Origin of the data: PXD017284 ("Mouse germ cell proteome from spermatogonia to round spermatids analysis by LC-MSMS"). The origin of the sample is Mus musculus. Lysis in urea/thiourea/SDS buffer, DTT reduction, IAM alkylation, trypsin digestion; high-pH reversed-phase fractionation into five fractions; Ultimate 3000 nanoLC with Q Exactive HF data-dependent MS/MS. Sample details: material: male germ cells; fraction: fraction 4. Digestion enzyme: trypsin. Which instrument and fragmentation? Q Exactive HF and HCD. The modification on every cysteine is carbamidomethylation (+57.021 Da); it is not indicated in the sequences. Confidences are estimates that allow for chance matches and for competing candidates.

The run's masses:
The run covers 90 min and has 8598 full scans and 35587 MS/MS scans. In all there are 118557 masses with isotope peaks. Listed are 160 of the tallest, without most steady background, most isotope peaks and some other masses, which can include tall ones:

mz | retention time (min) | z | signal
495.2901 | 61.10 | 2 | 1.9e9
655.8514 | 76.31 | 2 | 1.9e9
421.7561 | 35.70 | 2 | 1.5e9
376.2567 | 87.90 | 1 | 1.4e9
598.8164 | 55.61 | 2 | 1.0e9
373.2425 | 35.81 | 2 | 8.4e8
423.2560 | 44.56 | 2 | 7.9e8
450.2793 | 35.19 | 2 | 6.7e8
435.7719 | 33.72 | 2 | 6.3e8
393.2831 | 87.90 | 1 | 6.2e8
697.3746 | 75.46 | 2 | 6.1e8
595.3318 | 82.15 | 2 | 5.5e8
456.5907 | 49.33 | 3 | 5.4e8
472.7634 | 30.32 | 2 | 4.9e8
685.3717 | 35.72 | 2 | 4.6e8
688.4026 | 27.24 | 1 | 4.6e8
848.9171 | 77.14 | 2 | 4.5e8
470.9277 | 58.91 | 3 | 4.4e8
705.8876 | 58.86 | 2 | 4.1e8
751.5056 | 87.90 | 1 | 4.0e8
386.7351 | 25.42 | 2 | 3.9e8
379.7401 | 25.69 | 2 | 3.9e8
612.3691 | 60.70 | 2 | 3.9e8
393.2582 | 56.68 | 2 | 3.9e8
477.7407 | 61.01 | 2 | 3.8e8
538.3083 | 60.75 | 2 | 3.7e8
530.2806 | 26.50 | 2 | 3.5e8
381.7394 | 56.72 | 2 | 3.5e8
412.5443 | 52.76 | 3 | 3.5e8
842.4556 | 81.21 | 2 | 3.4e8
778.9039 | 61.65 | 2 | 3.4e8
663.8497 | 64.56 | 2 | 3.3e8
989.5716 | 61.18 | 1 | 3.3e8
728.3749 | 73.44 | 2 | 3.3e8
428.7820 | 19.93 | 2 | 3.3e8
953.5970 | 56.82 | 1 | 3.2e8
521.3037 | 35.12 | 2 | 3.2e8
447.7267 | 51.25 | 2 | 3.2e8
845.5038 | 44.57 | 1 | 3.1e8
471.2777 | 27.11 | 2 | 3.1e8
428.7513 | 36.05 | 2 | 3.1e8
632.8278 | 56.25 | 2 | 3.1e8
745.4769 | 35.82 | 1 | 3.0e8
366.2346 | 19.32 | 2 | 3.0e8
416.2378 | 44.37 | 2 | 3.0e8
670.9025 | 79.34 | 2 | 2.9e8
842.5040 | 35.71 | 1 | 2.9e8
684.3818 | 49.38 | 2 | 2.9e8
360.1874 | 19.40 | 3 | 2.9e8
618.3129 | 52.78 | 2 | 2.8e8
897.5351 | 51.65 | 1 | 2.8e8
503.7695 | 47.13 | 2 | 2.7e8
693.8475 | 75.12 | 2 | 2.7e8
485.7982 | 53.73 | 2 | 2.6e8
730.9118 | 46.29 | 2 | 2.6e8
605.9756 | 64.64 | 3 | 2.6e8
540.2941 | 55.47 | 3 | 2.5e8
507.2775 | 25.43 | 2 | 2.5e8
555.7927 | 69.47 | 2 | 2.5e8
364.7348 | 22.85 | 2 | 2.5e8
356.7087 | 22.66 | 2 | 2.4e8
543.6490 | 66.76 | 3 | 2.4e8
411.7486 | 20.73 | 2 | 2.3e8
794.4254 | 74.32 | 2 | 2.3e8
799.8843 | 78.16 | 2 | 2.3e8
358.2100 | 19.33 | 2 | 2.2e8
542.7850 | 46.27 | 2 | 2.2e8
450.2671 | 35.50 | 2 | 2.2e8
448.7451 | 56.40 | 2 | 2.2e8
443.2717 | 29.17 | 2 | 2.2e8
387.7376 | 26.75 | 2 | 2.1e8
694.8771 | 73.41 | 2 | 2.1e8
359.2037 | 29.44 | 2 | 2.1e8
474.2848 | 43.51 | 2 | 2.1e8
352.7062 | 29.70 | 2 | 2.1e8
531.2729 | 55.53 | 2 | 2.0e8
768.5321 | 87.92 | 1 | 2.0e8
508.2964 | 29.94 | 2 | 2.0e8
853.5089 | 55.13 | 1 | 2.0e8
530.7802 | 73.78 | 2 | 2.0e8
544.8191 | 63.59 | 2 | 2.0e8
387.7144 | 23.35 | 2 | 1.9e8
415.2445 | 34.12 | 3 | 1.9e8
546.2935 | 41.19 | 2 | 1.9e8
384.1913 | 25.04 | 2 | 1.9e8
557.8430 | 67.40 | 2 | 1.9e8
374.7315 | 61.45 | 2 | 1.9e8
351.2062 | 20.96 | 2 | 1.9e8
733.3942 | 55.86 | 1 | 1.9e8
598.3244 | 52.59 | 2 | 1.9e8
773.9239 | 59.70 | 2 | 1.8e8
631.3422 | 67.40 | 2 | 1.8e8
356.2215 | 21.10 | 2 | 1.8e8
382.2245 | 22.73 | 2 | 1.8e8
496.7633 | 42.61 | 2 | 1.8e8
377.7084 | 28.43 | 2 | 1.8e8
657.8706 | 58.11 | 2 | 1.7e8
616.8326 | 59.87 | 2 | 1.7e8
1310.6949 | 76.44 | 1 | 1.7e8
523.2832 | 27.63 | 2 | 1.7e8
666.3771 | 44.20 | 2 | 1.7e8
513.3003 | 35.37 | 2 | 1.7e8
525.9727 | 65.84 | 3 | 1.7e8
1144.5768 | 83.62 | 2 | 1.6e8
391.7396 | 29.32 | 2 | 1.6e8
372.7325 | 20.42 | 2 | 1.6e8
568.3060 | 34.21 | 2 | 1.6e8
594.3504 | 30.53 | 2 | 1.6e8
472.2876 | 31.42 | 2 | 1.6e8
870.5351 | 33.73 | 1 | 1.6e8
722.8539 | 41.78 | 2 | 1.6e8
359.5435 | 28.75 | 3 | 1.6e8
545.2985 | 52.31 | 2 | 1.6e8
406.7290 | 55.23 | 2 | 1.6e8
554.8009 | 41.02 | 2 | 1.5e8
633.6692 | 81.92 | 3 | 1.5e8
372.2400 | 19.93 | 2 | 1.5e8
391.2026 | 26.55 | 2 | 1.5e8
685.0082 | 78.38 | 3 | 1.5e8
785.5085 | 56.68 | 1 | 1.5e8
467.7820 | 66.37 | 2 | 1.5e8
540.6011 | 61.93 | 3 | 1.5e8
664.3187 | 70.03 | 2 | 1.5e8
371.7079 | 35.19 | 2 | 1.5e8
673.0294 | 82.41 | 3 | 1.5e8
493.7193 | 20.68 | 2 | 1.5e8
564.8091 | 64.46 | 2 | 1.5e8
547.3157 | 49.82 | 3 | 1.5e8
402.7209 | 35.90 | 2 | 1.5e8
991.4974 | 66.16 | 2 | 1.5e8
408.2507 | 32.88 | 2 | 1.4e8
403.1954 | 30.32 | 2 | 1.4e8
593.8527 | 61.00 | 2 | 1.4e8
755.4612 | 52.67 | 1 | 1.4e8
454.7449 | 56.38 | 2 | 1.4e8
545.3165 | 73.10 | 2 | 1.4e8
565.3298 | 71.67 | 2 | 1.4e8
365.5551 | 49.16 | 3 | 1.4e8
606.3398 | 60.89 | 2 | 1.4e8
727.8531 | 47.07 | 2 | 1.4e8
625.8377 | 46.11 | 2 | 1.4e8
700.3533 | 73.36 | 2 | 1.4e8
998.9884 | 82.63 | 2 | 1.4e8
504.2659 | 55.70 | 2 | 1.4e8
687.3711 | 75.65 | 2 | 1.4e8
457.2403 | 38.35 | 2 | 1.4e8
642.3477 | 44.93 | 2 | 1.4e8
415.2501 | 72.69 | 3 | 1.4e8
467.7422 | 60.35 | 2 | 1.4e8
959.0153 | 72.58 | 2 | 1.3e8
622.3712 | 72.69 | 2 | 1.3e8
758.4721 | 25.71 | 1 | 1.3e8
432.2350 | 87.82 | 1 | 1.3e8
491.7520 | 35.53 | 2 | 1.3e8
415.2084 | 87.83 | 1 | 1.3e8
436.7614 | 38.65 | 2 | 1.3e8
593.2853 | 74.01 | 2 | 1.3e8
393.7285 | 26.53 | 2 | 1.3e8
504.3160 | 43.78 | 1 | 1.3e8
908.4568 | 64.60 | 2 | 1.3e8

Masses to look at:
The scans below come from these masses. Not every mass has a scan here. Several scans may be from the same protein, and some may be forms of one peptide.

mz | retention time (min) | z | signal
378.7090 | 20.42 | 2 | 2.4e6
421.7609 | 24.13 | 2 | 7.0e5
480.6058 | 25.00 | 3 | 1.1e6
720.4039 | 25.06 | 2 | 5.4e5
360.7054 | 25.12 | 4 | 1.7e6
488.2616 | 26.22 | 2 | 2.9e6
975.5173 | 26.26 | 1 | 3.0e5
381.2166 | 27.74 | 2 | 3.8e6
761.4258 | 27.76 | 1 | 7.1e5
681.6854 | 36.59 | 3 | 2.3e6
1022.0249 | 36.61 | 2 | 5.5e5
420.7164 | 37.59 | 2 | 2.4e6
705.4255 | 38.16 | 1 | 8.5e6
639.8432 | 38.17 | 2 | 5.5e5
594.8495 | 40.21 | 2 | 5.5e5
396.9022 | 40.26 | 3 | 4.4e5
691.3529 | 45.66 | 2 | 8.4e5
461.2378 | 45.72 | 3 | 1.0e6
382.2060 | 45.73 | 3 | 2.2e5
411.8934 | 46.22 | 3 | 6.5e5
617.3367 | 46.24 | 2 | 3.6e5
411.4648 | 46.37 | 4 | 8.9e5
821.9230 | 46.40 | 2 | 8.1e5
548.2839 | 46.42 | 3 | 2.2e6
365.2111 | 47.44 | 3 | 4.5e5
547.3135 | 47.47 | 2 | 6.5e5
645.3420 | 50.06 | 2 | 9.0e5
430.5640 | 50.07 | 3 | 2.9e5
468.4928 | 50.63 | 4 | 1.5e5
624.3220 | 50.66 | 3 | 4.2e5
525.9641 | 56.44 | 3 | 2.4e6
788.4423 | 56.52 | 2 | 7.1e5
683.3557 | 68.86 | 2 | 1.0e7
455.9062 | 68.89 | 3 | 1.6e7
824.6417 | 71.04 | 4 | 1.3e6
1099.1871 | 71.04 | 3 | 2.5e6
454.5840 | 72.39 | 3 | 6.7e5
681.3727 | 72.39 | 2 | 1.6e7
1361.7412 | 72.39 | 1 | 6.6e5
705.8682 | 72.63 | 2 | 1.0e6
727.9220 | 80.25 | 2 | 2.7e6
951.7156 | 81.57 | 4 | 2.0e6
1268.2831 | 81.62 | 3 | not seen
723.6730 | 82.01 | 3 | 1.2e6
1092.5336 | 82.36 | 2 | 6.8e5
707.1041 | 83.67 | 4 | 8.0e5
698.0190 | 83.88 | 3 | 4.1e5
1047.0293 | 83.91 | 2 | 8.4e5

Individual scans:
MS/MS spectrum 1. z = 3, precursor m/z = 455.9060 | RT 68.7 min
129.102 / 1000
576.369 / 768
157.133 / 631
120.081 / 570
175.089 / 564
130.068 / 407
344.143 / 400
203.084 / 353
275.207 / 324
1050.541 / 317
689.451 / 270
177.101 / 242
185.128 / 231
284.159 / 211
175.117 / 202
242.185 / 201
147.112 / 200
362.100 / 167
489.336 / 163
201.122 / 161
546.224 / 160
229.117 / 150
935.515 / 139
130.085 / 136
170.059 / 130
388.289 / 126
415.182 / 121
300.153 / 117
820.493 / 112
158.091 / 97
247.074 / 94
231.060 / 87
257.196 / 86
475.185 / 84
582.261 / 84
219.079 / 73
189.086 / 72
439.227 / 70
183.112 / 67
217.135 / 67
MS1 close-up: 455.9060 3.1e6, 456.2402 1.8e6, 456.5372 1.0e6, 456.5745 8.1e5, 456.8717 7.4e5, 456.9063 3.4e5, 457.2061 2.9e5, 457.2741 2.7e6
Peak labels: y1-18 at 129.102, y5 at 576.369, a2 at 175.089, internal-LDD at 344.143, b2 at 203.084, y2 at 275.207, y9 at 1050.541, y6 at 689.451, y1 at 147.112, internal-DDM at 362.100, y4 at 489.336, b5 at 546.224, y8 at 935.515, y1-17 at 130.085, y3 at 388.289, internal-ALDD at 415.182, internal-ALD at 300.153, y7 at 820.493, y2-18 at 257.196, internal-LDDM at 475.185
Rank 1: MALDDMISTLKK 99%
From: T-complex protein 1 subunit gamma (Cct3, P80318)

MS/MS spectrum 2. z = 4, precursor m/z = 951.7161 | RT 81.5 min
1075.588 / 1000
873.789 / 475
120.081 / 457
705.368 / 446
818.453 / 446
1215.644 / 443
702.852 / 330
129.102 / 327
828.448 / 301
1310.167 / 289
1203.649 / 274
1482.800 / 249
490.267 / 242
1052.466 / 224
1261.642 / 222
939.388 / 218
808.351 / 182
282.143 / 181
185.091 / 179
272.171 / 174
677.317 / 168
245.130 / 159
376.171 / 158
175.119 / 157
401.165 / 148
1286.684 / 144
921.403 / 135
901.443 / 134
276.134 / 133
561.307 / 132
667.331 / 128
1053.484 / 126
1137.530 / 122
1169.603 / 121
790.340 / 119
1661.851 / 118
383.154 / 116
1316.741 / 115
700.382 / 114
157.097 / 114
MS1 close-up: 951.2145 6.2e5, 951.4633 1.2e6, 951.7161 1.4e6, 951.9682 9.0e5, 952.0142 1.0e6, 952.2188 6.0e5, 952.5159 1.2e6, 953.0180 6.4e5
Peak labels: y24^3 at 873.789, y6 at 705.368, y7 at 818.453, y11 at 1215.644, y24^2 at 1310.167, y14 at 1482.800, b9 at 1052.466, y23^2 at 1261.642, b8 at 939.388, b7 at 808.351, internal-PPS at 282.143, b2 at 185.091, b6 at 677.317, internal-LM at 245.130, internal-LMM at 376.171, y1 at 175.119, b4 at 401.165, y12 at 1286.684, y21^2 at 1169.603, b7-18 at 790.340, b4-18 at 383.154, a2 at 157.097
Rank 1: SPSEYLMMLMPPSPEEEKDKPVAPSNVLSMAQLR at M+2 90%
From: DNA-directed RNA polymerase III subunit RPC5 (Polr3e, Q9CZT4)

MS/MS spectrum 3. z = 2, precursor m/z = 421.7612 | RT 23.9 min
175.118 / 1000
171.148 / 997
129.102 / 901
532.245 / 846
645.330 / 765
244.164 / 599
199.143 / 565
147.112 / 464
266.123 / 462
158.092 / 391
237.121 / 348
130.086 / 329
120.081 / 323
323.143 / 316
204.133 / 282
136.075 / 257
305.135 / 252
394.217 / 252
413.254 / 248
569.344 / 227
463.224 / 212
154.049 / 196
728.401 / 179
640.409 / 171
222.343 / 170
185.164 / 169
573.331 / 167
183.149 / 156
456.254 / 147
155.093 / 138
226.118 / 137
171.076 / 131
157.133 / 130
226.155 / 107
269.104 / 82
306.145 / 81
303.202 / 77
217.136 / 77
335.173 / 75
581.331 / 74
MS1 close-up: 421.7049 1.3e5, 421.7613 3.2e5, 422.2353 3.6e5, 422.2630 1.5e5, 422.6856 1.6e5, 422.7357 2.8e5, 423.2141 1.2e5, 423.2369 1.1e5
Peak labels: y1 at 175.118, y1-17 at 158.092, precursor-17^2 at 413.254, b5 at 569.344, y5 at 573.331, b4 at 456.254
Rank 1: RIGELVR 95%
From: Double-stranded RNA-specific adenosine deaminase (Adar, Q99MU3)

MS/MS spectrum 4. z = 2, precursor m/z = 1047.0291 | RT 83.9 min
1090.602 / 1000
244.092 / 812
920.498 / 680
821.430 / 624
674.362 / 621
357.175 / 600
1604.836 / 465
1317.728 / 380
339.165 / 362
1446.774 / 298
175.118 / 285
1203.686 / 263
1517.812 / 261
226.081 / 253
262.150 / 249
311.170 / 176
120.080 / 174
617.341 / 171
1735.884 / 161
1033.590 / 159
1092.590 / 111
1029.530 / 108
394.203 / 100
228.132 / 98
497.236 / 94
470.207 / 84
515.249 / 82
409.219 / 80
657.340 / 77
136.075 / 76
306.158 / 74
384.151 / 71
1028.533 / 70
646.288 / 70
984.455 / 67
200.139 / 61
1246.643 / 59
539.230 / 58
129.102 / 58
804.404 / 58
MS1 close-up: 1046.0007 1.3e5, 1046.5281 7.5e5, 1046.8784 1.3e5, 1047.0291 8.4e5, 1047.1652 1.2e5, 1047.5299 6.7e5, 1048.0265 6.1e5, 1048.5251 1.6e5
Peak labels: y10 at 1090.602, b2 at 244.092, y8 at 920.498, y7 at 821.430, y6 at 674.362, b3 at 357.175, y15 at 1604.836, y12 at 1317.728, b3-18 at 339.165, y13 at 1446.774, y1 at 175.118, y11 at 1203.686, y14 at 1517.812, b2-18 at 226.081, immonium F at 120.080, y5 at 617.341, y16 at 1735.884, y9 at 1033.590, internal-NL at 228.132, b4-18 at 470.207, y6-17 at 657.340, y2 at 306.158, b6 at 646.288, internal-NL-28 at 200.139, y7-17 at 804.404
Rank 1: ENLMSAENLGIVFGPTLMR at M+1 99%
From: N-chimaerin (Chn1, Q91V57)

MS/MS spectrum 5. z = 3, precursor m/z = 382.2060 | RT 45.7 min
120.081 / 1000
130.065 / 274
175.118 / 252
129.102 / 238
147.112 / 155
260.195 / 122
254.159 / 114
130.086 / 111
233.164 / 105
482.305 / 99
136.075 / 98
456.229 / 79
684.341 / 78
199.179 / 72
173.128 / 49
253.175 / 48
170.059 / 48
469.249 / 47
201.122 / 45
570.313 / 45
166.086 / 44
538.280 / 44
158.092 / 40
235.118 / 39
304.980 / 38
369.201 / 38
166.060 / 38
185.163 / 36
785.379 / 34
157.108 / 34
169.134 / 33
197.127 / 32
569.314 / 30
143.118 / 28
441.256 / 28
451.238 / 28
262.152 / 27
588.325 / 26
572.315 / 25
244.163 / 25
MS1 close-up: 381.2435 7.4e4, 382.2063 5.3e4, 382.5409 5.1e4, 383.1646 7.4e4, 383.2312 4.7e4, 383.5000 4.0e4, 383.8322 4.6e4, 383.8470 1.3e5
Peak labels: immonium F at 120.081, y1 at 175.118, a2 at 233.164, y4 at 456.229, y6 at 684.341, internal-VT-28 at 173.128, internal-VT at 201.122, y1-17 at 158.092, y3 at 369.201, y7 at 785.379, y1-18 at 157.108, y5 at 569.314
Rank 1: FIVTDLSGHR 99%
From: Roquin-2 (Rc3h2, P0C090)

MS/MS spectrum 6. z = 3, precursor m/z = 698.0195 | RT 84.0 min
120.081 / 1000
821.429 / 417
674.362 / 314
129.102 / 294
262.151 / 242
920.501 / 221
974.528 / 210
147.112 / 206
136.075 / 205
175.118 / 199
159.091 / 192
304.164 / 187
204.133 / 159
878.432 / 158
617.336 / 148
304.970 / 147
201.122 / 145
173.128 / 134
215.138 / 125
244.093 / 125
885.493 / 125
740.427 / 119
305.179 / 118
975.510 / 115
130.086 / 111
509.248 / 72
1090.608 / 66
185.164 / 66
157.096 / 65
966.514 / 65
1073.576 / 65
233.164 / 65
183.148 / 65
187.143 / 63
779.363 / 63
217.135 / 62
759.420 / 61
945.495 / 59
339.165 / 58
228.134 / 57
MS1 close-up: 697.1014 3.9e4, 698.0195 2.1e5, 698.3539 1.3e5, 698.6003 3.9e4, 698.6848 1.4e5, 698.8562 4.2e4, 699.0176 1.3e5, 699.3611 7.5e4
Peak labels: immonium F at 120.081, y7 at 821.429, y6 at 674.362, y8 at 920.501, y1 at 175.118, internal-VFG at 304.164, y5 at 617.336, internal-TL at 215.138, b2 at 244.093, y10 at 1090.608, y10-17 at 1073.576, internal-TL-28 at 187.143, y14^2 at 759.420, b3-18 at 339.165, internal-NL at 228.134
Rank 1: ENLMSAENLGIVFGPTLMR 90%
From: N-chimaerin (Chn1, Q91V57)

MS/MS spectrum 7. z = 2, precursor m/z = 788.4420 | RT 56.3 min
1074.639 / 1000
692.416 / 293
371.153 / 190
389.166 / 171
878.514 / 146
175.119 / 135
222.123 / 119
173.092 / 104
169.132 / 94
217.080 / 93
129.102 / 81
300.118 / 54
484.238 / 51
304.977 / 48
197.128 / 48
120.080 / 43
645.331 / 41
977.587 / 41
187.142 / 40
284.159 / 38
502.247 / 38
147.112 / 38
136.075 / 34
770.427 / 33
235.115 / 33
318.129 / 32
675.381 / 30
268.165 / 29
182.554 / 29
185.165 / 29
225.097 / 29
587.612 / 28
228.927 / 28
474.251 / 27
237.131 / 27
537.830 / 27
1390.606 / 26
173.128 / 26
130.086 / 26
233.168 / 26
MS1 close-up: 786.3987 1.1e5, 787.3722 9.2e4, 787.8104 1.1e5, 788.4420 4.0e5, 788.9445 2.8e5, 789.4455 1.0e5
Peak labels: y10 at 1074.639, y6 at 692.416, b4-18 at 371.153, b4 at 389.166, y8 at 878.514, y1 at 175.119, b2 at 173.092, internal-PV-28 at 169.132, internal-TD at 217.080, internal-TDT-18 at 300.118, b5-18 at 484.238, internal-PV at 197.128, y9 at 977.587, internal-PVS at 284.159, b5 at 502.247, internal-TDT at 318.129, a5 at 474.251
Rank 1: ATDTLPVSVPHVIAR 99%
From: Actin-related protein 8 (Actr8, Q8R2S9)

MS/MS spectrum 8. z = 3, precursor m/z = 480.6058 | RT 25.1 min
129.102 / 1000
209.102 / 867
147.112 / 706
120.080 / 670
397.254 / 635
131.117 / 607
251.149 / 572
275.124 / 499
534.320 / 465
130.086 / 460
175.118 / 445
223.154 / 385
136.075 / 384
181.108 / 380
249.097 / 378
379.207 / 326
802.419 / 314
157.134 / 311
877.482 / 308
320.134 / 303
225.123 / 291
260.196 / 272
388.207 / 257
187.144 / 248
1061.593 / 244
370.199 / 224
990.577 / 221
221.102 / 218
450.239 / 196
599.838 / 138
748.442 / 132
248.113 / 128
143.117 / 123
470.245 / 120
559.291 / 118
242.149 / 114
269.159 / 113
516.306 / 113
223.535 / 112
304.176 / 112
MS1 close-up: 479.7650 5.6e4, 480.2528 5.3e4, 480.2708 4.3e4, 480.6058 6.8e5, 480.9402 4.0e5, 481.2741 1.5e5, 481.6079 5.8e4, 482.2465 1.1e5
Peak labels: y1-18 at 129.102, y1 at 147.112, y3 at 397.254, y1-17 at 130.086, b3 at 379.207, y7 at 877.482, b2-17 at 225.123, y2 at 260.196, b7-18^2 at 388.207, y9 at 1061.593, y8 at 990.577, b4 at 450.239, y10^2 at 599.838, y6 at 748.442, b2 at 242.149
Rank 1: IQHALETIHHLK 99%
From: DmX-like protein 2 (Dmxl2, Q8BPN8)

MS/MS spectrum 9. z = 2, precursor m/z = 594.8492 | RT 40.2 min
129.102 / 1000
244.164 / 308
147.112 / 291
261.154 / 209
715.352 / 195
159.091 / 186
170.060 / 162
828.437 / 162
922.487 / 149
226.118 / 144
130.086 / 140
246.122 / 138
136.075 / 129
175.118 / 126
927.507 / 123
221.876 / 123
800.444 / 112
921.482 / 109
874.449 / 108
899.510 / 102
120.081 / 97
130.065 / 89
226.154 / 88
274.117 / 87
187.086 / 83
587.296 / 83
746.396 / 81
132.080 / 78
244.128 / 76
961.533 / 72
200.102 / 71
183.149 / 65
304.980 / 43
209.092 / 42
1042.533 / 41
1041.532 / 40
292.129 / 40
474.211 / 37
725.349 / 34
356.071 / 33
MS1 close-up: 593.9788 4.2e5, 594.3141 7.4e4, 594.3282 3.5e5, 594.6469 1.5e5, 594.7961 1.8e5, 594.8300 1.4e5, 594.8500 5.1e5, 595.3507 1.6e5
Peak labels: y1-18 at 129.102, y2 at 244.164, y1 at 147.112, y1-17 at 130.086, immonium Y at 136.075, y2-18 at 226.154, y8 at 961.533
Rank 1: KVYQIELAPK 90%
From: Serine/threonine-protein kinase MRCK beta (Cdc42bpb, Q7TT50)
Likely interfering peptide: RGEMLQLVNK, 2+, precursor 594.33. Ions: y2 at 261.154, b4 at 474.211, b5 at 587.296, b6 at 715.352, b7 at 828.437, b8 at 927.507

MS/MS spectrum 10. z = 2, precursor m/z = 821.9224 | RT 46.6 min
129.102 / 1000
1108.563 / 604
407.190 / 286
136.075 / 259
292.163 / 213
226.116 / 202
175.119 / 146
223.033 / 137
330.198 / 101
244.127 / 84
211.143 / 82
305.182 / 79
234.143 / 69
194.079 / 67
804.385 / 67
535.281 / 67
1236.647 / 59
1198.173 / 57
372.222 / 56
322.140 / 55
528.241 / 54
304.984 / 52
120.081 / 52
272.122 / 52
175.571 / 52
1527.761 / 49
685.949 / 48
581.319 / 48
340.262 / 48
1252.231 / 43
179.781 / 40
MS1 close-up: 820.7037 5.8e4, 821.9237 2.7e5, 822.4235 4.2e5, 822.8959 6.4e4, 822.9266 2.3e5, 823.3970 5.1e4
Peak labels: y1-18 at 129.102, y10 at 1108.563, b3 at 407.190, immonium Y at 136.075, b2 at 292.163, internal-KD at 244.127, y3 at 305.182, y2 at 234.143, b4 at 535.281, y11 at 1236.647, internal-KDK at 372.222, internal-PPDFA at 528.241, immonium F at 120.081, y5 at 581.319
Rank 1: YKDKPPDFAYLASK 90%
From: RNA N(6)-adenosine-methyltransferase METTL16 (Mettl16, Q9CQG2)

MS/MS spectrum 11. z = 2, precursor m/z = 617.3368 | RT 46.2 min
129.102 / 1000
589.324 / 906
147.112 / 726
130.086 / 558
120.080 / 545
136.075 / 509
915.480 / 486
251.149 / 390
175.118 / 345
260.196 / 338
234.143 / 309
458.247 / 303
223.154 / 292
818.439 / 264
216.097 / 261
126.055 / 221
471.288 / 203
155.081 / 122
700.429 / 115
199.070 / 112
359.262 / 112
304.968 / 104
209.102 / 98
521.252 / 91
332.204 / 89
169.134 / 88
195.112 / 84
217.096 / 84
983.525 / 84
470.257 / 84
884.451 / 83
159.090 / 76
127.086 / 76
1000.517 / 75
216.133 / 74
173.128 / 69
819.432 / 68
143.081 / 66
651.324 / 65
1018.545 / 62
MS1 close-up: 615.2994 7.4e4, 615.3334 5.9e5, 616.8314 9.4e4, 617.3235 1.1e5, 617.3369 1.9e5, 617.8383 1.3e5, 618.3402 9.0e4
Peak labels: y1-18 at 129.102, y1 at 147.112, y1-17 at 130.086, b2 at 251.149, y2 at 234.143, a2 at 223.154, b3-18 at 332.204, y8 at 983.525, y7 at 884.451, immonium W at 159.090, y2-18 at 216.133
Rank 1: HLVHLDWVSK 90%
From: DmX-like protein 2 (Dmxl2, Q8BPN8)

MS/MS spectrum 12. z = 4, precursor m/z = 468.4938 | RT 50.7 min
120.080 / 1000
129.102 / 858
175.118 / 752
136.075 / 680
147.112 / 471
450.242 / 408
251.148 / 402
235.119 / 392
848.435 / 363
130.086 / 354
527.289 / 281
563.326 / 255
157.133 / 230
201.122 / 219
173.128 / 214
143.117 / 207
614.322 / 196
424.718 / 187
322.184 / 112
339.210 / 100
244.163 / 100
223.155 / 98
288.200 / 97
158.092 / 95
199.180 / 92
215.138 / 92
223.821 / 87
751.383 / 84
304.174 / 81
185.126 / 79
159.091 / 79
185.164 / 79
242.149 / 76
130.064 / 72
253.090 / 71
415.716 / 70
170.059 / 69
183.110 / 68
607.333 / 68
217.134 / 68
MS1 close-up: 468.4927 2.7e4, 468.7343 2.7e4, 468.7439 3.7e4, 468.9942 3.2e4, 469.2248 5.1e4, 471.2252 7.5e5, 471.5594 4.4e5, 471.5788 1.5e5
Peak labels: y1 at 175.118, b4 at 450.242, b2 at 251.148, y8 at 848.435, y5 at 527.289, b5 at 563.326, y6 at 614.322, y8^2 at 424.718, b3 at 322.184, a2 at 223.155, y1-17 at 158.092, y7 at 751.383, b3-18 at 304.174, y8-18^2 at 415.716
Rank 1: HLAQIMESIPHSPGPTR 99%
From: Glutaminyl-peptide cyclotransferase-like protein (Qpctl, Q8BH73)

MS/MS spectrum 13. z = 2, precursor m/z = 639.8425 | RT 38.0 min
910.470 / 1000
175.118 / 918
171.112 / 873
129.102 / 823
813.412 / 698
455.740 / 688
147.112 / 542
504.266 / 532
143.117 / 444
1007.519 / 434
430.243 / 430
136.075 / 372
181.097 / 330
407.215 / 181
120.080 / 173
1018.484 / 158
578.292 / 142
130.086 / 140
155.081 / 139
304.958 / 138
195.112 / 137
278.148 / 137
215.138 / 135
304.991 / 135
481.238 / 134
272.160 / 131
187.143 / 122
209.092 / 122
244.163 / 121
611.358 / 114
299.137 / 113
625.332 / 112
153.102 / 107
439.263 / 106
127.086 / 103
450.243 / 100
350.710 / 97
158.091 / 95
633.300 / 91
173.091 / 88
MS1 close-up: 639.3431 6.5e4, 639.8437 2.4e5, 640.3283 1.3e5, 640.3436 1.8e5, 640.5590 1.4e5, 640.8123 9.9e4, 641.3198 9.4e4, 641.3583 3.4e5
Peak labels: y8 at 910.470, b2 at 171.112, y1-18 at 129.102, y7 at 813.412, y8^2 at 455.740, y1 at 147.112, y9^2 at 504.266, a2 at 143.117, y9 at 1007.519, y3 at 430.243, y7^2 at 407.215, internal-PPPSAQ at 578.292, y1-17 at 130.086, internal-AT-18 at 155.081, internal-PP at 195.112, internal-PPSAQ at 481.238, b3 at 272.160, a3 at 244.163, b2-18 at 153.102, internal-AT at 173.091
Rank 1: VATPPPSAQPWK 99%
From: Tensin-2 (Tns2, Q8CGB6)

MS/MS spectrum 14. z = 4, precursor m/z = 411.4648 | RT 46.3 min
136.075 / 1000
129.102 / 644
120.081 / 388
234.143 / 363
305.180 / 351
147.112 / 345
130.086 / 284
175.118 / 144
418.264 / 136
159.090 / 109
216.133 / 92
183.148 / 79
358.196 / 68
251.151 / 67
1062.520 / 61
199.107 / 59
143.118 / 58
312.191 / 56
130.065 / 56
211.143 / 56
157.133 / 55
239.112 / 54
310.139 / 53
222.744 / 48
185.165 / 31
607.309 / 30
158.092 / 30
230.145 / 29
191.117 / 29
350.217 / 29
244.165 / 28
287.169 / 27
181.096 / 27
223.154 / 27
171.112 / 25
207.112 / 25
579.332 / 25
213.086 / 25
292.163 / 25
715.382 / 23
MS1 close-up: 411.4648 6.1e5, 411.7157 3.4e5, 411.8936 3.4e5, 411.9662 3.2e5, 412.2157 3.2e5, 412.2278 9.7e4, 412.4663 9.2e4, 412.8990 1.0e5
Same neutral mass as scan 10, at another charge and at about the same time. Recurring here: that scan's b2, y2 and y3.
Peak labels: immonium Y at 136.075, y1-18 at 129.102, immonium F at 120.081, y2 at 234.143, y3 at 305.180, y1 at 147.112, y1-17 at 130.086, y4 at 418.264, y2-18 at 216.133, b9 at 1062.520, internal-PPD at 310.139, y3-18 at 287.169, internal-PD at 213.086, b2 at 292.163
Rank 1: YKDKPPDFAYLASK 90%
From: RNA N(6)-adenosine-methyltransferase METTL16 (Mettl16, Q9CQG2)

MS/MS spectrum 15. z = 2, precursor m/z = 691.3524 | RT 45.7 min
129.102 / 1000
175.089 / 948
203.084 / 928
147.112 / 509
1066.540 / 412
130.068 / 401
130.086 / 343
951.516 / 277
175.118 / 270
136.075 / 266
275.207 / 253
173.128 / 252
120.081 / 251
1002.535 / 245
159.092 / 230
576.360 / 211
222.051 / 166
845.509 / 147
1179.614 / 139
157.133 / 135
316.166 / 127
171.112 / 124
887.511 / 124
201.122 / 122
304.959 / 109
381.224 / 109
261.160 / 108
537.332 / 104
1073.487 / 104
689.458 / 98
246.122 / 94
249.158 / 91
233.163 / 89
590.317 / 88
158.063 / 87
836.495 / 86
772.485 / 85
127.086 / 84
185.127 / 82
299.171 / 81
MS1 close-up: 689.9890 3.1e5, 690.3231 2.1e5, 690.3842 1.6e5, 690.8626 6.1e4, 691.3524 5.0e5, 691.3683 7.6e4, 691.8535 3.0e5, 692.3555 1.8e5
Against scan 1, the neutral mass is about 15.99 Da heavier. Shared peaks include that scan's b2, y1, y2 and y6. Moved by the same mass: that scan's y7 to 836.495, y8 to 951.516, y9 to 1066.540.
Peak labels: y1-18 at 129.102, a2 at 175.089, b2 at 203.084, y1 at 147.112, y9 at 1066.540, y1-17 at 130.086, y8 at 951.516, y2 at 275.207, internal-IS-28 at 173.128, y10 at 1179.614, internal-AL-28 at 157.133, b3 at 316.166, y8-64 at 887.511, internal-IS at 201.122, y6 at 689.458, y10^2 at 590.317, y7 at 836.495, y7-64 at 772.485, internal-AL at 185.127
Rank 1: MALDDM[+15.9949]ISTLKK 99%
From: T-complex protein 1 subunit gamma (Cct3, P80318)

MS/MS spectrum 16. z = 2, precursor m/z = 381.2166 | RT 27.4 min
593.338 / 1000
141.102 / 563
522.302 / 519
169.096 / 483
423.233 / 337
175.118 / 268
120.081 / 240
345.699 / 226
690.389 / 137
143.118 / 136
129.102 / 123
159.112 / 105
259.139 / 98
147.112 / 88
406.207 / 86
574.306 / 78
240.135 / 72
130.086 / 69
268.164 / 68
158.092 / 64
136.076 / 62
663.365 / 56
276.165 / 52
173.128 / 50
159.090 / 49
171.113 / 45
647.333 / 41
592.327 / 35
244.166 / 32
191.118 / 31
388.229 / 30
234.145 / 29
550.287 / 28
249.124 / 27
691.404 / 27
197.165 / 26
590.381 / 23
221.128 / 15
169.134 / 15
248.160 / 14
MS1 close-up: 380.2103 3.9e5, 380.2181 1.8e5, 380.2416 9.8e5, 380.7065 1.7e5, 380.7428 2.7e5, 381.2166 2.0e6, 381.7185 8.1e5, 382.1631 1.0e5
Peak labels: y5 at 593.338, a2 at 141.102, y4 at 522.302, b2 at 169.096, y3 at 423.233, y1 at 175.118, immonium F at 120.081, y6^2 at 345.699, y6 at 690.389, internal-AV-28 at 143.118, y2-17 at 259.139, y3-17 at 406.207, b3 at 240.135, internal-PAV at 268.164, y1-17 at 158.092, y2 at 276.165, internal-AV at 171.113, internal-FT at 249.124, internal-FT-28 at 221.128
Rank 1: APAVFTR 99%
From: Mast cell protease 2 (Mcpt2, P15119)

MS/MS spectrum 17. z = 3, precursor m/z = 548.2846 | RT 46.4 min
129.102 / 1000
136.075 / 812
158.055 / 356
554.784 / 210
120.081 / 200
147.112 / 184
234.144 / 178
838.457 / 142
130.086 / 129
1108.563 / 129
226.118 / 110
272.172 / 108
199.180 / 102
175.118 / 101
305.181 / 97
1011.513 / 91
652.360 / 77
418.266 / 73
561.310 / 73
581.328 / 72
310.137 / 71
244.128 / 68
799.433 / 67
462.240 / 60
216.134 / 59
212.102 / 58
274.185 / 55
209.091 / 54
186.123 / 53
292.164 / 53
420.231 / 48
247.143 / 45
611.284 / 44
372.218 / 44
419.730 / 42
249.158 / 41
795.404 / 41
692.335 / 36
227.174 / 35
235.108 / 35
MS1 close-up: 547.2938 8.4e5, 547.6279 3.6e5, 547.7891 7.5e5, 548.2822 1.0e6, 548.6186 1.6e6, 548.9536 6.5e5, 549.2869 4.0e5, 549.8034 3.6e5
The same neutral mass as scan 10, at another charge and at about the same time. The peaks in common include scan 10's b2, y2, y3, y5 and y10.
Peak labels: y1-18 at 129.102, immonium Y at 136.075, y10^2 at 554.784, immonium F at 120.081, y1 at 147.112, y2 at 234.144, y1-17 at 130.086, y10 at 1108.563, y3 at 305.181, y9 at 1011.513, y6 at 652.360, y4 at 418.266, y5 at 581.328, internal-PPD at 310.137, internal-KD at 244.128, y7 at 799.433, y2-18 at 216.134, b2 at 292.164, internal-AY at 235.108
Rank 1: YKDKPPDFAYLASK 99%
From: RNA N(6)-adenosine-methyltransferase METTL16 (Mettl16, Q9CQG2)

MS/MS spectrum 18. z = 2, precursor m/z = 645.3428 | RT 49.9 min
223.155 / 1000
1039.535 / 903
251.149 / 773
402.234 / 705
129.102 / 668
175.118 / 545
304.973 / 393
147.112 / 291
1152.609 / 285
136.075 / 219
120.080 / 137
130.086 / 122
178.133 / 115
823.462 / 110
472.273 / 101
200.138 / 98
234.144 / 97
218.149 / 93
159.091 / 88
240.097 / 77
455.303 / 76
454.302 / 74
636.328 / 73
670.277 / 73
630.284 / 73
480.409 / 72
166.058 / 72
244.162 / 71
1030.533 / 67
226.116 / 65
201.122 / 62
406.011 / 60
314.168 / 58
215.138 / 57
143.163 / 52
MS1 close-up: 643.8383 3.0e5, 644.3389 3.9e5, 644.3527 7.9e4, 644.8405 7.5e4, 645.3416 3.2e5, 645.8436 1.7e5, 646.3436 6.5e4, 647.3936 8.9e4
Peak labels: a2 at 223.155, y9 at 1039.535, b2 at 251.149, y1 at 175.118, y10 at 1152.609, immonium Y at 136.075, y7 at 823.462, b5 at 630.284, internal-LS at 201.122
Rank 1: HLSEYISTALR 99%
From: RUN domain-containing protein 3B (Rundc3b, Q6PDC0)

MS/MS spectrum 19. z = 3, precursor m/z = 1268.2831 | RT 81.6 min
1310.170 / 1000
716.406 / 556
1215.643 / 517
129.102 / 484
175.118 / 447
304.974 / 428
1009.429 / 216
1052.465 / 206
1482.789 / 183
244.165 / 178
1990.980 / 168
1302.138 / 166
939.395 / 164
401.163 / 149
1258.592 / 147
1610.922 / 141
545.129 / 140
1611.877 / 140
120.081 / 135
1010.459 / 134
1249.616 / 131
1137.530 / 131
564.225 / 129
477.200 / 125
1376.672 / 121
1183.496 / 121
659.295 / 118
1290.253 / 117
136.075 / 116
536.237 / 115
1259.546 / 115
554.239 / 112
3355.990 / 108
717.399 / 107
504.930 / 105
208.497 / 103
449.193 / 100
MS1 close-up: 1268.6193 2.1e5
Peak labels: y24^2 at 1310.170, y11 at 1215.643, y1 at 175.118, b9 at 1052.465, y14 at 1482.789, b8 at 939.395, b4 at 401.163, b22^2 at 1258.592, y15 at 1610.922, b5 at 564.225, b10 at 1183.496, b6-18 at 659.295, immonium Y at 136.075
Rank 1: SPSEYLMMLMPPSPEEEKDKPVAPSNVLSMAQLR at M+1 90%
From: DNA-directed RNA polymerase III subunit RPC5 (Polr3e, Q9CZT4)

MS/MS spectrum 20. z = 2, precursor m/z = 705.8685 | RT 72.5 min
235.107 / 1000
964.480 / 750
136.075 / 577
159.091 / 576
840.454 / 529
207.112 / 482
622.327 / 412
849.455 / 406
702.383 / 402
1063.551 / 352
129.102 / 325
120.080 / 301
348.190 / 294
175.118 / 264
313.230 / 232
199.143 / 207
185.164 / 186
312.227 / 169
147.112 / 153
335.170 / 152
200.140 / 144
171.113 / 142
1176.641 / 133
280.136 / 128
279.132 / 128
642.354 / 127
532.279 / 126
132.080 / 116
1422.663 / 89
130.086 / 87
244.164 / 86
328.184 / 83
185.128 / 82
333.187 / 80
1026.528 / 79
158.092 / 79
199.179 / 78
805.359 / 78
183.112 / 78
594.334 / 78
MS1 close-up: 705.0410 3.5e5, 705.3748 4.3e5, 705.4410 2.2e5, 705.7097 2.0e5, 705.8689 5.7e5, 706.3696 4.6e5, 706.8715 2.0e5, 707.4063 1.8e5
Peak labels: b2 at 235.107, y9 at 964.480, immonium Y at 136.075, a2 at 207.112, y8 at 849.455, y7 at 702.383, y10 at 1063.551, immonium F at 120.080, b3 at 348.190, y1 at 175.118, internal-GL at 171.113, y11 at 1176.641, y5 at 532.279, internal-LVD at 328.184, internal-AL at 185.128, y3 at 333.187, y1-17 at 158.092
Rank 1: YALVDFGLAQGTR 99%
From: Cell division cycle 7-related protein kinase (Cdc7, Q9Z0H0)

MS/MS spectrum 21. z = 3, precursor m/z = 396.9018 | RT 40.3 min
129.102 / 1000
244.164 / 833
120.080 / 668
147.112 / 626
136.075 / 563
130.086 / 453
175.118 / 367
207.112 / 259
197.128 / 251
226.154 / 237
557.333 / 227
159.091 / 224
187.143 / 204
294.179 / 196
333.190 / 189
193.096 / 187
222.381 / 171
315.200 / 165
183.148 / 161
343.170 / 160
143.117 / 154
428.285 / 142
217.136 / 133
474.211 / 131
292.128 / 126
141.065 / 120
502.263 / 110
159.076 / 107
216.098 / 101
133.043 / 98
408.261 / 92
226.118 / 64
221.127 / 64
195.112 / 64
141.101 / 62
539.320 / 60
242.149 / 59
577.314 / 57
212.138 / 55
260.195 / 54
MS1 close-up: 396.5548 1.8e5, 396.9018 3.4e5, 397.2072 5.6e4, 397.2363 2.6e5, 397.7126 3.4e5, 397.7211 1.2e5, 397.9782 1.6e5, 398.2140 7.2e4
Peak labels: y1-18 at 129.102, y2 at 244.164, y1 at 147.112, immonium Y at 136.075, y1-17 at 130.086, y2-18 at 226.154, y5 at 557.333, y3 at 315.200, y4 at 428.285, b4-17 at 502.263, y5-18 at 539.320
Rank 1: KVYQIELAPK 99%
From: Serine/threonine-protein kinase MRCK beta (Cdc42bpb, Q7TT50)

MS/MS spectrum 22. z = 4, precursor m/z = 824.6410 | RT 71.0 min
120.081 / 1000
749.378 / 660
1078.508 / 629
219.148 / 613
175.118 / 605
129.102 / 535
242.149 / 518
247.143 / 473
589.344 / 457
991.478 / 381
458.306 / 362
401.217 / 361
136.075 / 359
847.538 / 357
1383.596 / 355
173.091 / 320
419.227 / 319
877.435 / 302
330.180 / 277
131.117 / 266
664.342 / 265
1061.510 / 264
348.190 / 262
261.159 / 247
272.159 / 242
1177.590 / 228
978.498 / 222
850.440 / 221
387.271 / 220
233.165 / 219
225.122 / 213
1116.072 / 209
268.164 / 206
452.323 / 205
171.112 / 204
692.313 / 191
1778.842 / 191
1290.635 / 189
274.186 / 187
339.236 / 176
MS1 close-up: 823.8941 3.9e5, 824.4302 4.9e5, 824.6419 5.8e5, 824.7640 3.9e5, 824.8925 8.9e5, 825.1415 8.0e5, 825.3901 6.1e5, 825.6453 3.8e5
Peak labels: immonium F at 120.081, y6 at 749.378, y9 at 1078.508, a2 at 219.148, y1 at 175.118, internal-AVA at 242.149, b2 at 247.143, y8 at 991.478, y4 at 458.306, b4-18 at 401.217, immonium Y at 136.075, internal-TA at 173.091, b4 at 419.227, y7 at 877.435, b3-18 at 330.180, b3 at 348.190, internal-VTA at 272.159, y10 at 1177.590, y3 at 387.271, internal-AV at 171.112, y2 at 274.186
Rank 1: FVTAVATGGPDNQVHFEGYQVSNQCMALVR 90%
From: Nuclear protein localization protein 4 homolog (Nploc4, P60670)

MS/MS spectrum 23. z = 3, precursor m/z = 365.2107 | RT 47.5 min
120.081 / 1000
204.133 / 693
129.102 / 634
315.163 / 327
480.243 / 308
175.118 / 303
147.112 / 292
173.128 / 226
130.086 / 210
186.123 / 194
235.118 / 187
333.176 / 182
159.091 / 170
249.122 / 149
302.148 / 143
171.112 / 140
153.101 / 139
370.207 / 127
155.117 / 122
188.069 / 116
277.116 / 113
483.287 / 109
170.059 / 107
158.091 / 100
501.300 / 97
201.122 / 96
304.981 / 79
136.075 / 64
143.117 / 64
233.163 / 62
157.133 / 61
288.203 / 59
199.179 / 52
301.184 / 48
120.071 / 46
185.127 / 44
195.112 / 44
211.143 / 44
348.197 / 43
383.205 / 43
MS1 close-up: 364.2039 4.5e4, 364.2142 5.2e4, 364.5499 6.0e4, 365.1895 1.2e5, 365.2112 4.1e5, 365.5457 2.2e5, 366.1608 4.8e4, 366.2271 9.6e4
Peak labels: immonium F at 120.081, y2 at 204.133, y1-18 at 129.102, y3-18 at 315.163, y4 at 480.243, y1 at 147.112, internal-IS-28 at 173.128, y1-17 at 130.086, y2-18 at 186.123, y3 at 333.176, internal-FE-28 at 249.122, internal-FE at 277.116, b5-18 at 483.287, b5 at 501.300, internal-IS at 201.122, internal-AI-28 at 157.133, b3 at 301.184, internal-AI at 185.127
Rank 1: KTAISLFEGK 99%
From: Actin-related protein 8 (Actr8, Q8R2S9)

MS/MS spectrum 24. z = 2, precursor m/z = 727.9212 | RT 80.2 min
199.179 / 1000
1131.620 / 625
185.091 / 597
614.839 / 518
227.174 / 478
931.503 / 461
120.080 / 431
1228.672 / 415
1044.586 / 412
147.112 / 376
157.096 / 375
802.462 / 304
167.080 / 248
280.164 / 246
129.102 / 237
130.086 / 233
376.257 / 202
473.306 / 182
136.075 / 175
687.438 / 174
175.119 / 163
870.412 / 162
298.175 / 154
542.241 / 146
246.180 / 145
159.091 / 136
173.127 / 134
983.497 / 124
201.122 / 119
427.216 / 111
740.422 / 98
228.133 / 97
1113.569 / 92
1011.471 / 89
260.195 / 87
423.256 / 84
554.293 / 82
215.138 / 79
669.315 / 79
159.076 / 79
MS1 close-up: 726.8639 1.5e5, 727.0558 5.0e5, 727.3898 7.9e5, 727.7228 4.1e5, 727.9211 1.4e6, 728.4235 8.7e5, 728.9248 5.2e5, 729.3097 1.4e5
Peak labels: a2 at 199.179, y10 at 1131.620, internal-PS at 185.091, y11^2 at 614.839, b2 at 227.174, y8 at 931.503, y11 at 1228.672, y9 at 1044.586, y1 at 147.112, internal-PS-28 at 157.096, y7 at 802.462, internal-PS-18 at 167.080, internal-LPS-18 at 280.164, y1-18 at 129.102, y1-17 at 130.086, y4 at 473.306, y6 at 687.438, internal-LPS at 298.175, internal-PSLED at 542.241, y2 at 246.180, internal-SL-28 at 173.127, internal-SL at 201.122, internal-PSLE at 427.216, internal-LN at 228.133, internal-TL at 215.138
Rank 1: ILPSLEDTLNLVK 99%
From: tRNA-dihydrouridine(20) synthase [NAD(P)+]-like (Dus2, Q9D7B1)

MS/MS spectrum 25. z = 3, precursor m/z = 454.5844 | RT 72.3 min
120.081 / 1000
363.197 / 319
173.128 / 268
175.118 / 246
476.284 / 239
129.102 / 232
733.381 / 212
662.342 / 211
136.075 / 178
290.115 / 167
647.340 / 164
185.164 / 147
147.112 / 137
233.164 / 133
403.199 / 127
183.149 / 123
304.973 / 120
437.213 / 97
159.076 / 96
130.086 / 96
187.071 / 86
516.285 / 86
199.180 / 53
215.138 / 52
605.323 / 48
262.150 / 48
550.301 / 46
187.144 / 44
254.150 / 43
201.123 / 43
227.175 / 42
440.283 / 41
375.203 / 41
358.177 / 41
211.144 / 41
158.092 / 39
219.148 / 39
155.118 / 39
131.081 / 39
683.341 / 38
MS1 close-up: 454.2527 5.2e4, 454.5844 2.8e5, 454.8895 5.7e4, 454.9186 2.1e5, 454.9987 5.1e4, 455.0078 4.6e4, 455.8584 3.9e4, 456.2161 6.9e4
Peak labels: y3 at 363.197, y1 at 175.118, y4 at 476.284, y7 at 733.381, y6 at 662.342, b3 at 290.115, b4 at 403.199, b2 at 159.076, b5 at 516.285, y5 at 605.323, y2 at 262.150, a4 at 375.203, y1-17 at 158.092, a2 at 131.081
Rank 1: TGMILLAGEITSR 99%
From: S-adenosylmethionine synthase isoform type-2 (Mat2a, Q3THS6)

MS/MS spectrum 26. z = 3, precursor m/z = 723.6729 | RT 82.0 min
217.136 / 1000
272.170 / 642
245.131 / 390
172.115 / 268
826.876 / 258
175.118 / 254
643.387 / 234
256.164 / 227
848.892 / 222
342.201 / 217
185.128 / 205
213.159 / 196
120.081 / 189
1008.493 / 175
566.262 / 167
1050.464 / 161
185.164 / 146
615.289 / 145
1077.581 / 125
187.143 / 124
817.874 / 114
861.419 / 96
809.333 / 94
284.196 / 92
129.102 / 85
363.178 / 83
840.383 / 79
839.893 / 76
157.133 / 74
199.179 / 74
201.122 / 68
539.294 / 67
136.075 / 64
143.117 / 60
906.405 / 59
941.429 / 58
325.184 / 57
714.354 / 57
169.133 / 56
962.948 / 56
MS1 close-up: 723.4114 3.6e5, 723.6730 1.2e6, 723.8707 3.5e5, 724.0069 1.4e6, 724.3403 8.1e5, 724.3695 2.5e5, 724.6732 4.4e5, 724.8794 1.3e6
Peak labels: a2 at 217.136, b2 at 245.131, y1 at 175.118, y6 at 643.387, y17^2 at 906.405, y18^2 at 962.948
Rank 1: MLLDPMGGIVMTNDGNAILR with a calcium ion in place of two protons (+37.947 Da) (unlocalised) 40%
From: T-complex protein 1 subunit gamma (Cct3, P80318), if the peptide is right

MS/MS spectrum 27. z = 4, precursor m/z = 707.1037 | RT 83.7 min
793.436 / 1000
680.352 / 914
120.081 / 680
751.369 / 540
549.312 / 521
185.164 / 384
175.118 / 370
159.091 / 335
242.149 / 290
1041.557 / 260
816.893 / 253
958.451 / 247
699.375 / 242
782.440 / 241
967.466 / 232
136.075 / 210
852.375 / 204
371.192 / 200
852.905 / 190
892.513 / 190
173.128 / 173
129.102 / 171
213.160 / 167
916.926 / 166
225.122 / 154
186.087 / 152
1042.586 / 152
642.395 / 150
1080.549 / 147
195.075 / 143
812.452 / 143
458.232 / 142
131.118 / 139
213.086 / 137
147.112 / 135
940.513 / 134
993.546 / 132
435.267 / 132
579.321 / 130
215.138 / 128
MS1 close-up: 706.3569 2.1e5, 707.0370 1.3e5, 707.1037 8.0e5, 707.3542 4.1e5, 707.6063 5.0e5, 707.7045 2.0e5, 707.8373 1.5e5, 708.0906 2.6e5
Peak labels: y6 at 793.436, y5 at 680.352, immonium F at 120.081, b15^2 at 751.369, y4 at 549.312, a2 at 185.164, y1 at 175.118, b16^2 at 816.893, b19-18^2 at 958.451, b19^2 at 967.466, b9 at 892.513, b2 at 213.160, b18^2 at 916.926, internal-NA at 186.087, y8 at 993.546, y3 at 435.267, b6 at 579.321
Rank 1: LVGATHIVTGHNADDMAETVLMNFLR 90%
From: Cytoplasmic tRNA 2-thiolation protein 1 (Ctu1, Q99J10)

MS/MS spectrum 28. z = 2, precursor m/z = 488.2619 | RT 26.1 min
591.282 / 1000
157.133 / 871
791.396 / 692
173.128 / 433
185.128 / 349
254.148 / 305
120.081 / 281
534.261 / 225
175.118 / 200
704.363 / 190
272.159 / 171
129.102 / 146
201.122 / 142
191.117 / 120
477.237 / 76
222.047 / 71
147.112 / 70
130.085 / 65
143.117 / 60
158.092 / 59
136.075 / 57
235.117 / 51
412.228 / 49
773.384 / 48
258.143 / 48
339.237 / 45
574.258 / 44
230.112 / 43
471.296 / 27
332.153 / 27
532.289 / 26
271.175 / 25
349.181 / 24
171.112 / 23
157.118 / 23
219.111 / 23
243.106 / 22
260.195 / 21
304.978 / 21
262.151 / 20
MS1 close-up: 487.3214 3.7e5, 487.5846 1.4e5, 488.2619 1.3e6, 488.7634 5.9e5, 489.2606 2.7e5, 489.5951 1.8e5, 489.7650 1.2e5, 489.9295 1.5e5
Peak labels: y7 at 591.282, a2 at 157.133, y9 at 791.396, internal-IS-28 at 173.128, b2 at 185.128, b3-18 at 254.148, y6 at 534.261, y1 at 175.118, y8 at 704.363, b3 at 272.159, internal-IS at 201.122, y5 at 477.237, internal-LG-28 at 143.117, y1-17 at 158.092, y9-18 at 773.384, internal-SLG at 258.143, y7-17 at 574.258, y3-17 at 332.153, y3 at 349.181, internal-LG at 171.112, internal-GGGA at 243.106, y2 at 262.151
Rank 1: AISLGGGASSR 99%
From: 3-hydroxy-3-methylglutaryl-coenzyme A reductase (Hmgcr, Q01237)

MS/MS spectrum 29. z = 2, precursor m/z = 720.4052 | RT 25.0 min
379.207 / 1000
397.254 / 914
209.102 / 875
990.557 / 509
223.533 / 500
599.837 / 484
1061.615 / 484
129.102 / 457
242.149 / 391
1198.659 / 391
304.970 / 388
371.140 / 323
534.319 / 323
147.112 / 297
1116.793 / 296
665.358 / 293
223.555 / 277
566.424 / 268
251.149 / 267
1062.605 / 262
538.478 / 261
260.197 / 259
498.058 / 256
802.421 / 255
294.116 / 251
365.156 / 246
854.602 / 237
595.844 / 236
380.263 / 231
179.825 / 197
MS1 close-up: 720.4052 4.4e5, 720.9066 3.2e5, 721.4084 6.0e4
The same neutral mass as scan 8, at another charge and at about the same time. The peaks in common include scan 8's b2, b3, y1, y2, y3, y8, y9 and y10^2.
Peak labels: b3 at 379.207, y3 at 397.254, internal-HA at 209.102, y8 at 990.557, y10^2 at 599.837, y9 at 1061.615, y1-18 at 129.102, b2 at 242.149, y10 at 1198.659, y4 at 534.319, y1 at 147.112, internal-IH at 251.149, y2 at 260.197
Rank 1: IQHALETIHHLK 99%
From: DmX-like protein 2 (Dmxl2, Q8BPN8)

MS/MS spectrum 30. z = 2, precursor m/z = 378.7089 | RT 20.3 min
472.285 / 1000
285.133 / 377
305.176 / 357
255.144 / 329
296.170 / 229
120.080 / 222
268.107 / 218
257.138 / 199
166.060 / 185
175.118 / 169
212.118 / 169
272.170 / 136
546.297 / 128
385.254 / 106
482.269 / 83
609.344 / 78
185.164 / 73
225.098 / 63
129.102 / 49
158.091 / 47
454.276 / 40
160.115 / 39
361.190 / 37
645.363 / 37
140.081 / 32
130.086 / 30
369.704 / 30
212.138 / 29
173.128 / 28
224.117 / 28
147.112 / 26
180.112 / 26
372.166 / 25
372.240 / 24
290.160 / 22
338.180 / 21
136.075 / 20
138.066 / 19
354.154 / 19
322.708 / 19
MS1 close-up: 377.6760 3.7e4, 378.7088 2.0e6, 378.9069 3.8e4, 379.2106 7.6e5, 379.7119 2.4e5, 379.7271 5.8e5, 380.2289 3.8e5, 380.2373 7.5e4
Peak labels: y1 at 175.118, y3 at 385.254, y1-17 at 158.091, precursor-18^2 at 369.704, b4 at 372.166, b4-18 at 354.154
Rank 1: GAWGPLR 65%
From: Cardiolipin synthase (CMP-forming) (Crls1, Q80ZM8), if the peptide is right

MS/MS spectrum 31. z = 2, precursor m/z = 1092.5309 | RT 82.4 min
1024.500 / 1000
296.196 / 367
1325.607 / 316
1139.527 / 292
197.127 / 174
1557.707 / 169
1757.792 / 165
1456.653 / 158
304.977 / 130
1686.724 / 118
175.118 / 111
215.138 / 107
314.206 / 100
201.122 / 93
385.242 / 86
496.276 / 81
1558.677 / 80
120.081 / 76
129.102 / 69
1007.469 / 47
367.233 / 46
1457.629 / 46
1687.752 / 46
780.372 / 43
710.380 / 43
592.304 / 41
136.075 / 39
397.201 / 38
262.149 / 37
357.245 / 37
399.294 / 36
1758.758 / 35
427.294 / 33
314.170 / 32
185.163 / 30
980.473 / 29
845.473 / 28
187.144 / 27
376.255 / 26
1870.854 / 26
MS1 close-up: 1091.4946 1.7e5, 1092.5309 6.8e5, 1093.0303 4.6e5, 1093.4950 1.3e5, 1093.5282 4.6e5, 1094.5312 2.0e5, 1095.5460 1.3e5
Peak labels: y9 at 1024.500, b3-18 at 296.196, y11 at 1325.607, y10 at 1139.527, b2-18 at 197.127, y13 at 1557.707, y15 at 1757.792, y12 at 1456.653, y14 at 1686.724, y1 at 175.118, b2 at 215.138, b3 at 314.206, internal-TV at 201.122, internal-TVIA at 385.242, immonium F at 120.081, y9-17 at 1007.469, y7 at 780.372, y5 at 592.304, y2 at 262.149, a4 at 399.294, b4 at 427.294, internal-IAE at 314.170, a2 at 187.144, y16 at 1870.854
Rank 1: LTVIAETMWDPFSTTQTSR 99%
From: PAX3- and PAX7-binding protein 1 (Paxbp1, P58501)

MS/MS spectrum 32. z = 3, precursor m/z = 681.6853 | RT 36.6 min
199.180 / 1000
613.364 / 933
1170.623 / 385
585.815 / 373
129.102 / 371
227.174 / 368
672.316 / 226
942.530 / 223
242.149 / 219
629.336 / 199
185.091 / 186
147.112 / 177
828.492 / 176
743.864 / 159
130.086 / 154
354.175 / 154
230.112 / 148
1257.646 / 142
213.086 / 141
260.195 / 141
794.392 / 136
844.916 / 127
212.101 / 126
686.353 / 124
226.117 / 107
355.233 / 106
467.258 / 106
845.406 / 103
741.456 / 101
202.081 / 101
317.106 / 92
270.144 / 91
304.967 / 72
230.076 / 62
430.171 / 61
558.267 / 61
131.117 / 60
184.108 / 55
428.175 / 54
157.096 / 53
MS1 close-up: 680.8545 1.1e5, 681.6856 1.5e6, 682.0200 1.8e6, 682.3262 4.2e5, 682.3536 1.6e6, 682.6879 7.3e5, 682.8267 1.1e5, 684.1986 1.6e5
Peak labels: a2 at 199.180, y5 at 613.364, y10 at 1170.623, y10^2 at 585.815, y1-18 at 129.102, b2 at 227.174, y8 at 942.530, internal-LQ at 242.149, y11^2 at 629.336, internal-SP at 185.091, y1 at 147.112, y7 at 828.492, y13^2 at 743.864, y1-17 at 130.086, internal-PQQ at 354.175, internal-QT at 230.112, y11 at 1257.646, y2 at 260.195, y14^2 at 794.392, y15^2 at 844.916, internal-QT-18 at 212.101, y12^2 at 686.353, internal-PQ at 226.117, b3 at 355.233, internal-PQQI at 467.258, y6 at 741.456, internal-NS at 202.081, internal-N[+0.9840]NS at 317.106, internal-N[+0.9840]N at 230.076, internal-NSPM at 430.171, internal-PMNSK at 558.267, internal-SP-28 at 157.096
Rank 1: LLQTTN[+0.9840]NSPMNSKPQQIK 90%; LLQTTNN[+0.9840]SPMNSKPQQIK 5%
The fragments leave the site open.
From: GTP-binding protein 1 (Gtpbp1, O08582)

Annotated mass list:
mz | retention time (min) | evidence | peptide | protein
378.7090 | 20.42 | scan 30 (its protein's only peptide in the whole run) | GAWGPLR (uncertain) | Crls1, if the peptide is right (rests on one peptide)
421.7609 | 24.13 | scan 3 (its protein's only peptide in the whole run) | RIGELVR | Adar (rests on one peptide)
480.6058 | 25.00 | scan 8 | IQHALETIHHLK | Dmxl2
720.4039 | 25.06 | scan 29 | IQHALETIHHLK | Dmxl2
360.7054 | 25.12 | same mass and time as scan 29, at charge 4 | IQHALETIHHLK | Dmxl2
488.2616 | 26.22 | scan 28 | AISLGGGASSR | Hmgcr
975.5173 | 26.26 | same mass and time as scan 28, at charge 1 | AISLGGGASSR | Hmgcr
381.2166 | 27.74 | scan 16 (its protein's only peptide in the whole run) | APAVFTR | Mcpt2 (rests on one peptide)
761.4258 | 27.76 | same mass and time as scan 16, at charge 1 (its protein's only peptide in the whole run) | APAVFTR | Mcpt2 (rests on one peptide)
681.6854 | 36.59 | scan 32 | LLQTTN[+0.9840]NSPMNSKPQQIK (site uncertain) | Gtpbp1
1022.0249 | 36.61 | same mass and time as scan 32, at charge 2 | LLQTTN[+0.9840]NSPMNSKPQQIK (site uncertain) | Gtpbp1
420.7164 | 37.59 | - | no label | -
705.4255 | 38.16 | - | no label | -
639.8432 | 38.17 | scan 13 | VATPPPSAQPWK | Tns2
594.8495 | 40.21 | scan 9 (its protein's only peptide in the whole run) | KVYQIELAPK | Cdc42bpb (rests on one peptide)
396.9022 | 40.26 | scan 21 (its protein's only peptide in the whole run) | KVYQIELAPK | Cdc42bpb (rests on one peptide)
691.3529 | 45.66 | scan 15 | MALDDM[+15.9949]ISTLKK | Cct3
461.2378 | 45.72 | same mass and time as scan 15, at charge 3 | MALDDM[+15.9949]ISTLKK | Cct3
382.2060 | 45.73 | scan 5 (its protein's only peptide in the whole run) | FIVTDLSGHR | Rc3h2 (rests on one peptide)
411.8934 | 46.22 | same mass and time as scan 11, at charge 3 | HLVHLDWVSK | Dmxl2
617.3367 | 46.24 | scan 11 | HLVHLDWVSK | Dmxl2
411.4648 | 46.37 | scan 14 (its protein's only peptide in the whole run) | YKDKPPDFAYLASK | Mettl16 (rests on one peptide)
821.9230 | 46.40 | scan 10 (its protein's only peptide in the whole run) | YKDKPPDFAYLASK | Mettl16 (rests on one peptide)
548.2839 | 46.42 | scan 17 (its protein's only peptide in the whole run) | YKDKPPDFAYLASK | Mettl16 (rests on one peptide)
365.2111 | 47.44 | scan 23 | KTAISLFEGK | Actr8
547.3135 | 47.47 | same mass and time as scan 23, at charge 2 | KTAISLFEGK | Actr8
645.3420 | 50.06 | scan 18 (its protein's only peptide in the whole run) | HLSEYISTALR | Rundc3b (rests on one peptide)
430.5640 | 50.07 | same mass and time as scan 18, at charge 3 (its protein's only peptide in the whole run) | HLSEYISTALR | Rundc3b (rests on one peptide)
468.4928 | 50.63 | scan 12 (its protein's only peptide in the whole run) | HLAQIMESIPHSPGPTR | Qpctl (rests on one peptide)
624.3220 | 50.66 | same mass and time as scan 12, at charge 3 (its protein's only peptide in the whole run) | HLAQIMESIPHSPGPTR | Qpctl (rests on one peptide)
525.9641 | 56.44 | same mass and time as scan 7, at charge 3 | ATDTLPVSVPHVIAR | Actr8
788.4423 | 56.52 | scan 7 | ATDTLPVSVPHVIAR | Actr8
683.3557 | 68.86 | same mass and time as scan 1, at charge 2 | MALDDMISTLKK | Cct3
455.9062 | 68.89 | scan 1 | MALDDMISTLKK | Cct3
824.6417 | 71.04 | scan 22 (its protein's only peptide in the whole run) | FVTAVATGGPDNQVHFEGYQVSNQCMALVR | Nploc4 (rests on one peptide)
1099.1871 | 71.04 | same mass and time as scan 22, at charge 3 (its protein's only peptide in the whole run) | FVTAVATGGPDNQVHFEGYQVSNQCMALVR | Nploc4 (rests on one peptide)
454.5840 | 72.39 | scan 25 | TGMILLAGEITSR | Mat2a
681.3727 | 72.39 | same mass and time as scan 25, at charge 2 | TGMILLAGEITSR | Mat2a
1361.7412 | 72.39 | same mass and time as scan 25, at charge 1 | TGMILLAGEITSR | Mat2a
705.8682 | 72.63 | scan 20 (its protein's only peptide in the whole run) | YALVDFGLAQGTR | Cdc7 (rests on one peptide)
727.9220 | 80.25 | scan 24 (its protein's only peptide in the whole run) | ILPSLEDTLNLVK | Dus2 (rests on one peptide)
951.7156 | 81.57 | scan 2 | SPSEYLMMLMPPSPEEEKDKPVAPSNVLSMAQLR at M+2 | Polr3e
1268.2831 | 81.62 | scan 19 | SPSEYLMMLMPPSPEEEKDKPVAPSNVLSMAQLR at M+1 | Polr3e
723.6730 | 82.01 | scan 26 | MLLDPMGGIVMTNDGNAILR with a calcium ion in place of two protons (+37.947 Da) (unlocalised) (only a guess) | Cct3, if the peptide is right
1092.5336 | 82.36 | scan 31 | LTVIAETMWDPFSTTQTSR | Paxbp1
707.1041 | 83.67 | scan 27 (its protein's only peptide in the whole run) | LVGATHIVTGHNADDMAETVLMNFLR | Ctu1 (rests on one peptide)
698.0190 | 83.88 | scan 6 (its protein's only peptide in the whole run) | ENLMSAENLGIVFGPTLMR | Chn1 (rests on one peptide)
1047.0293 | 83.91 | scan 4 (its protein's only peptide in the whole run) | ENLMSAENLGIVFGPTLMR at M+1 | Chn1 (rests on one peptide)

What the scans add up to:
- Scans 7 and 23: 2 peptides of Actin-related protein 8 (Actr8, Q8R2S9). These scans cover residues 63-77 and 498-507 of its 624 residues.
- Scans 8, 11 and 29: 2 peptides of DmX-like protein 2 (Dmxl2, Q8BPN8). These scans cover residues 305-316 and 1168-1177 of its 3032 residues.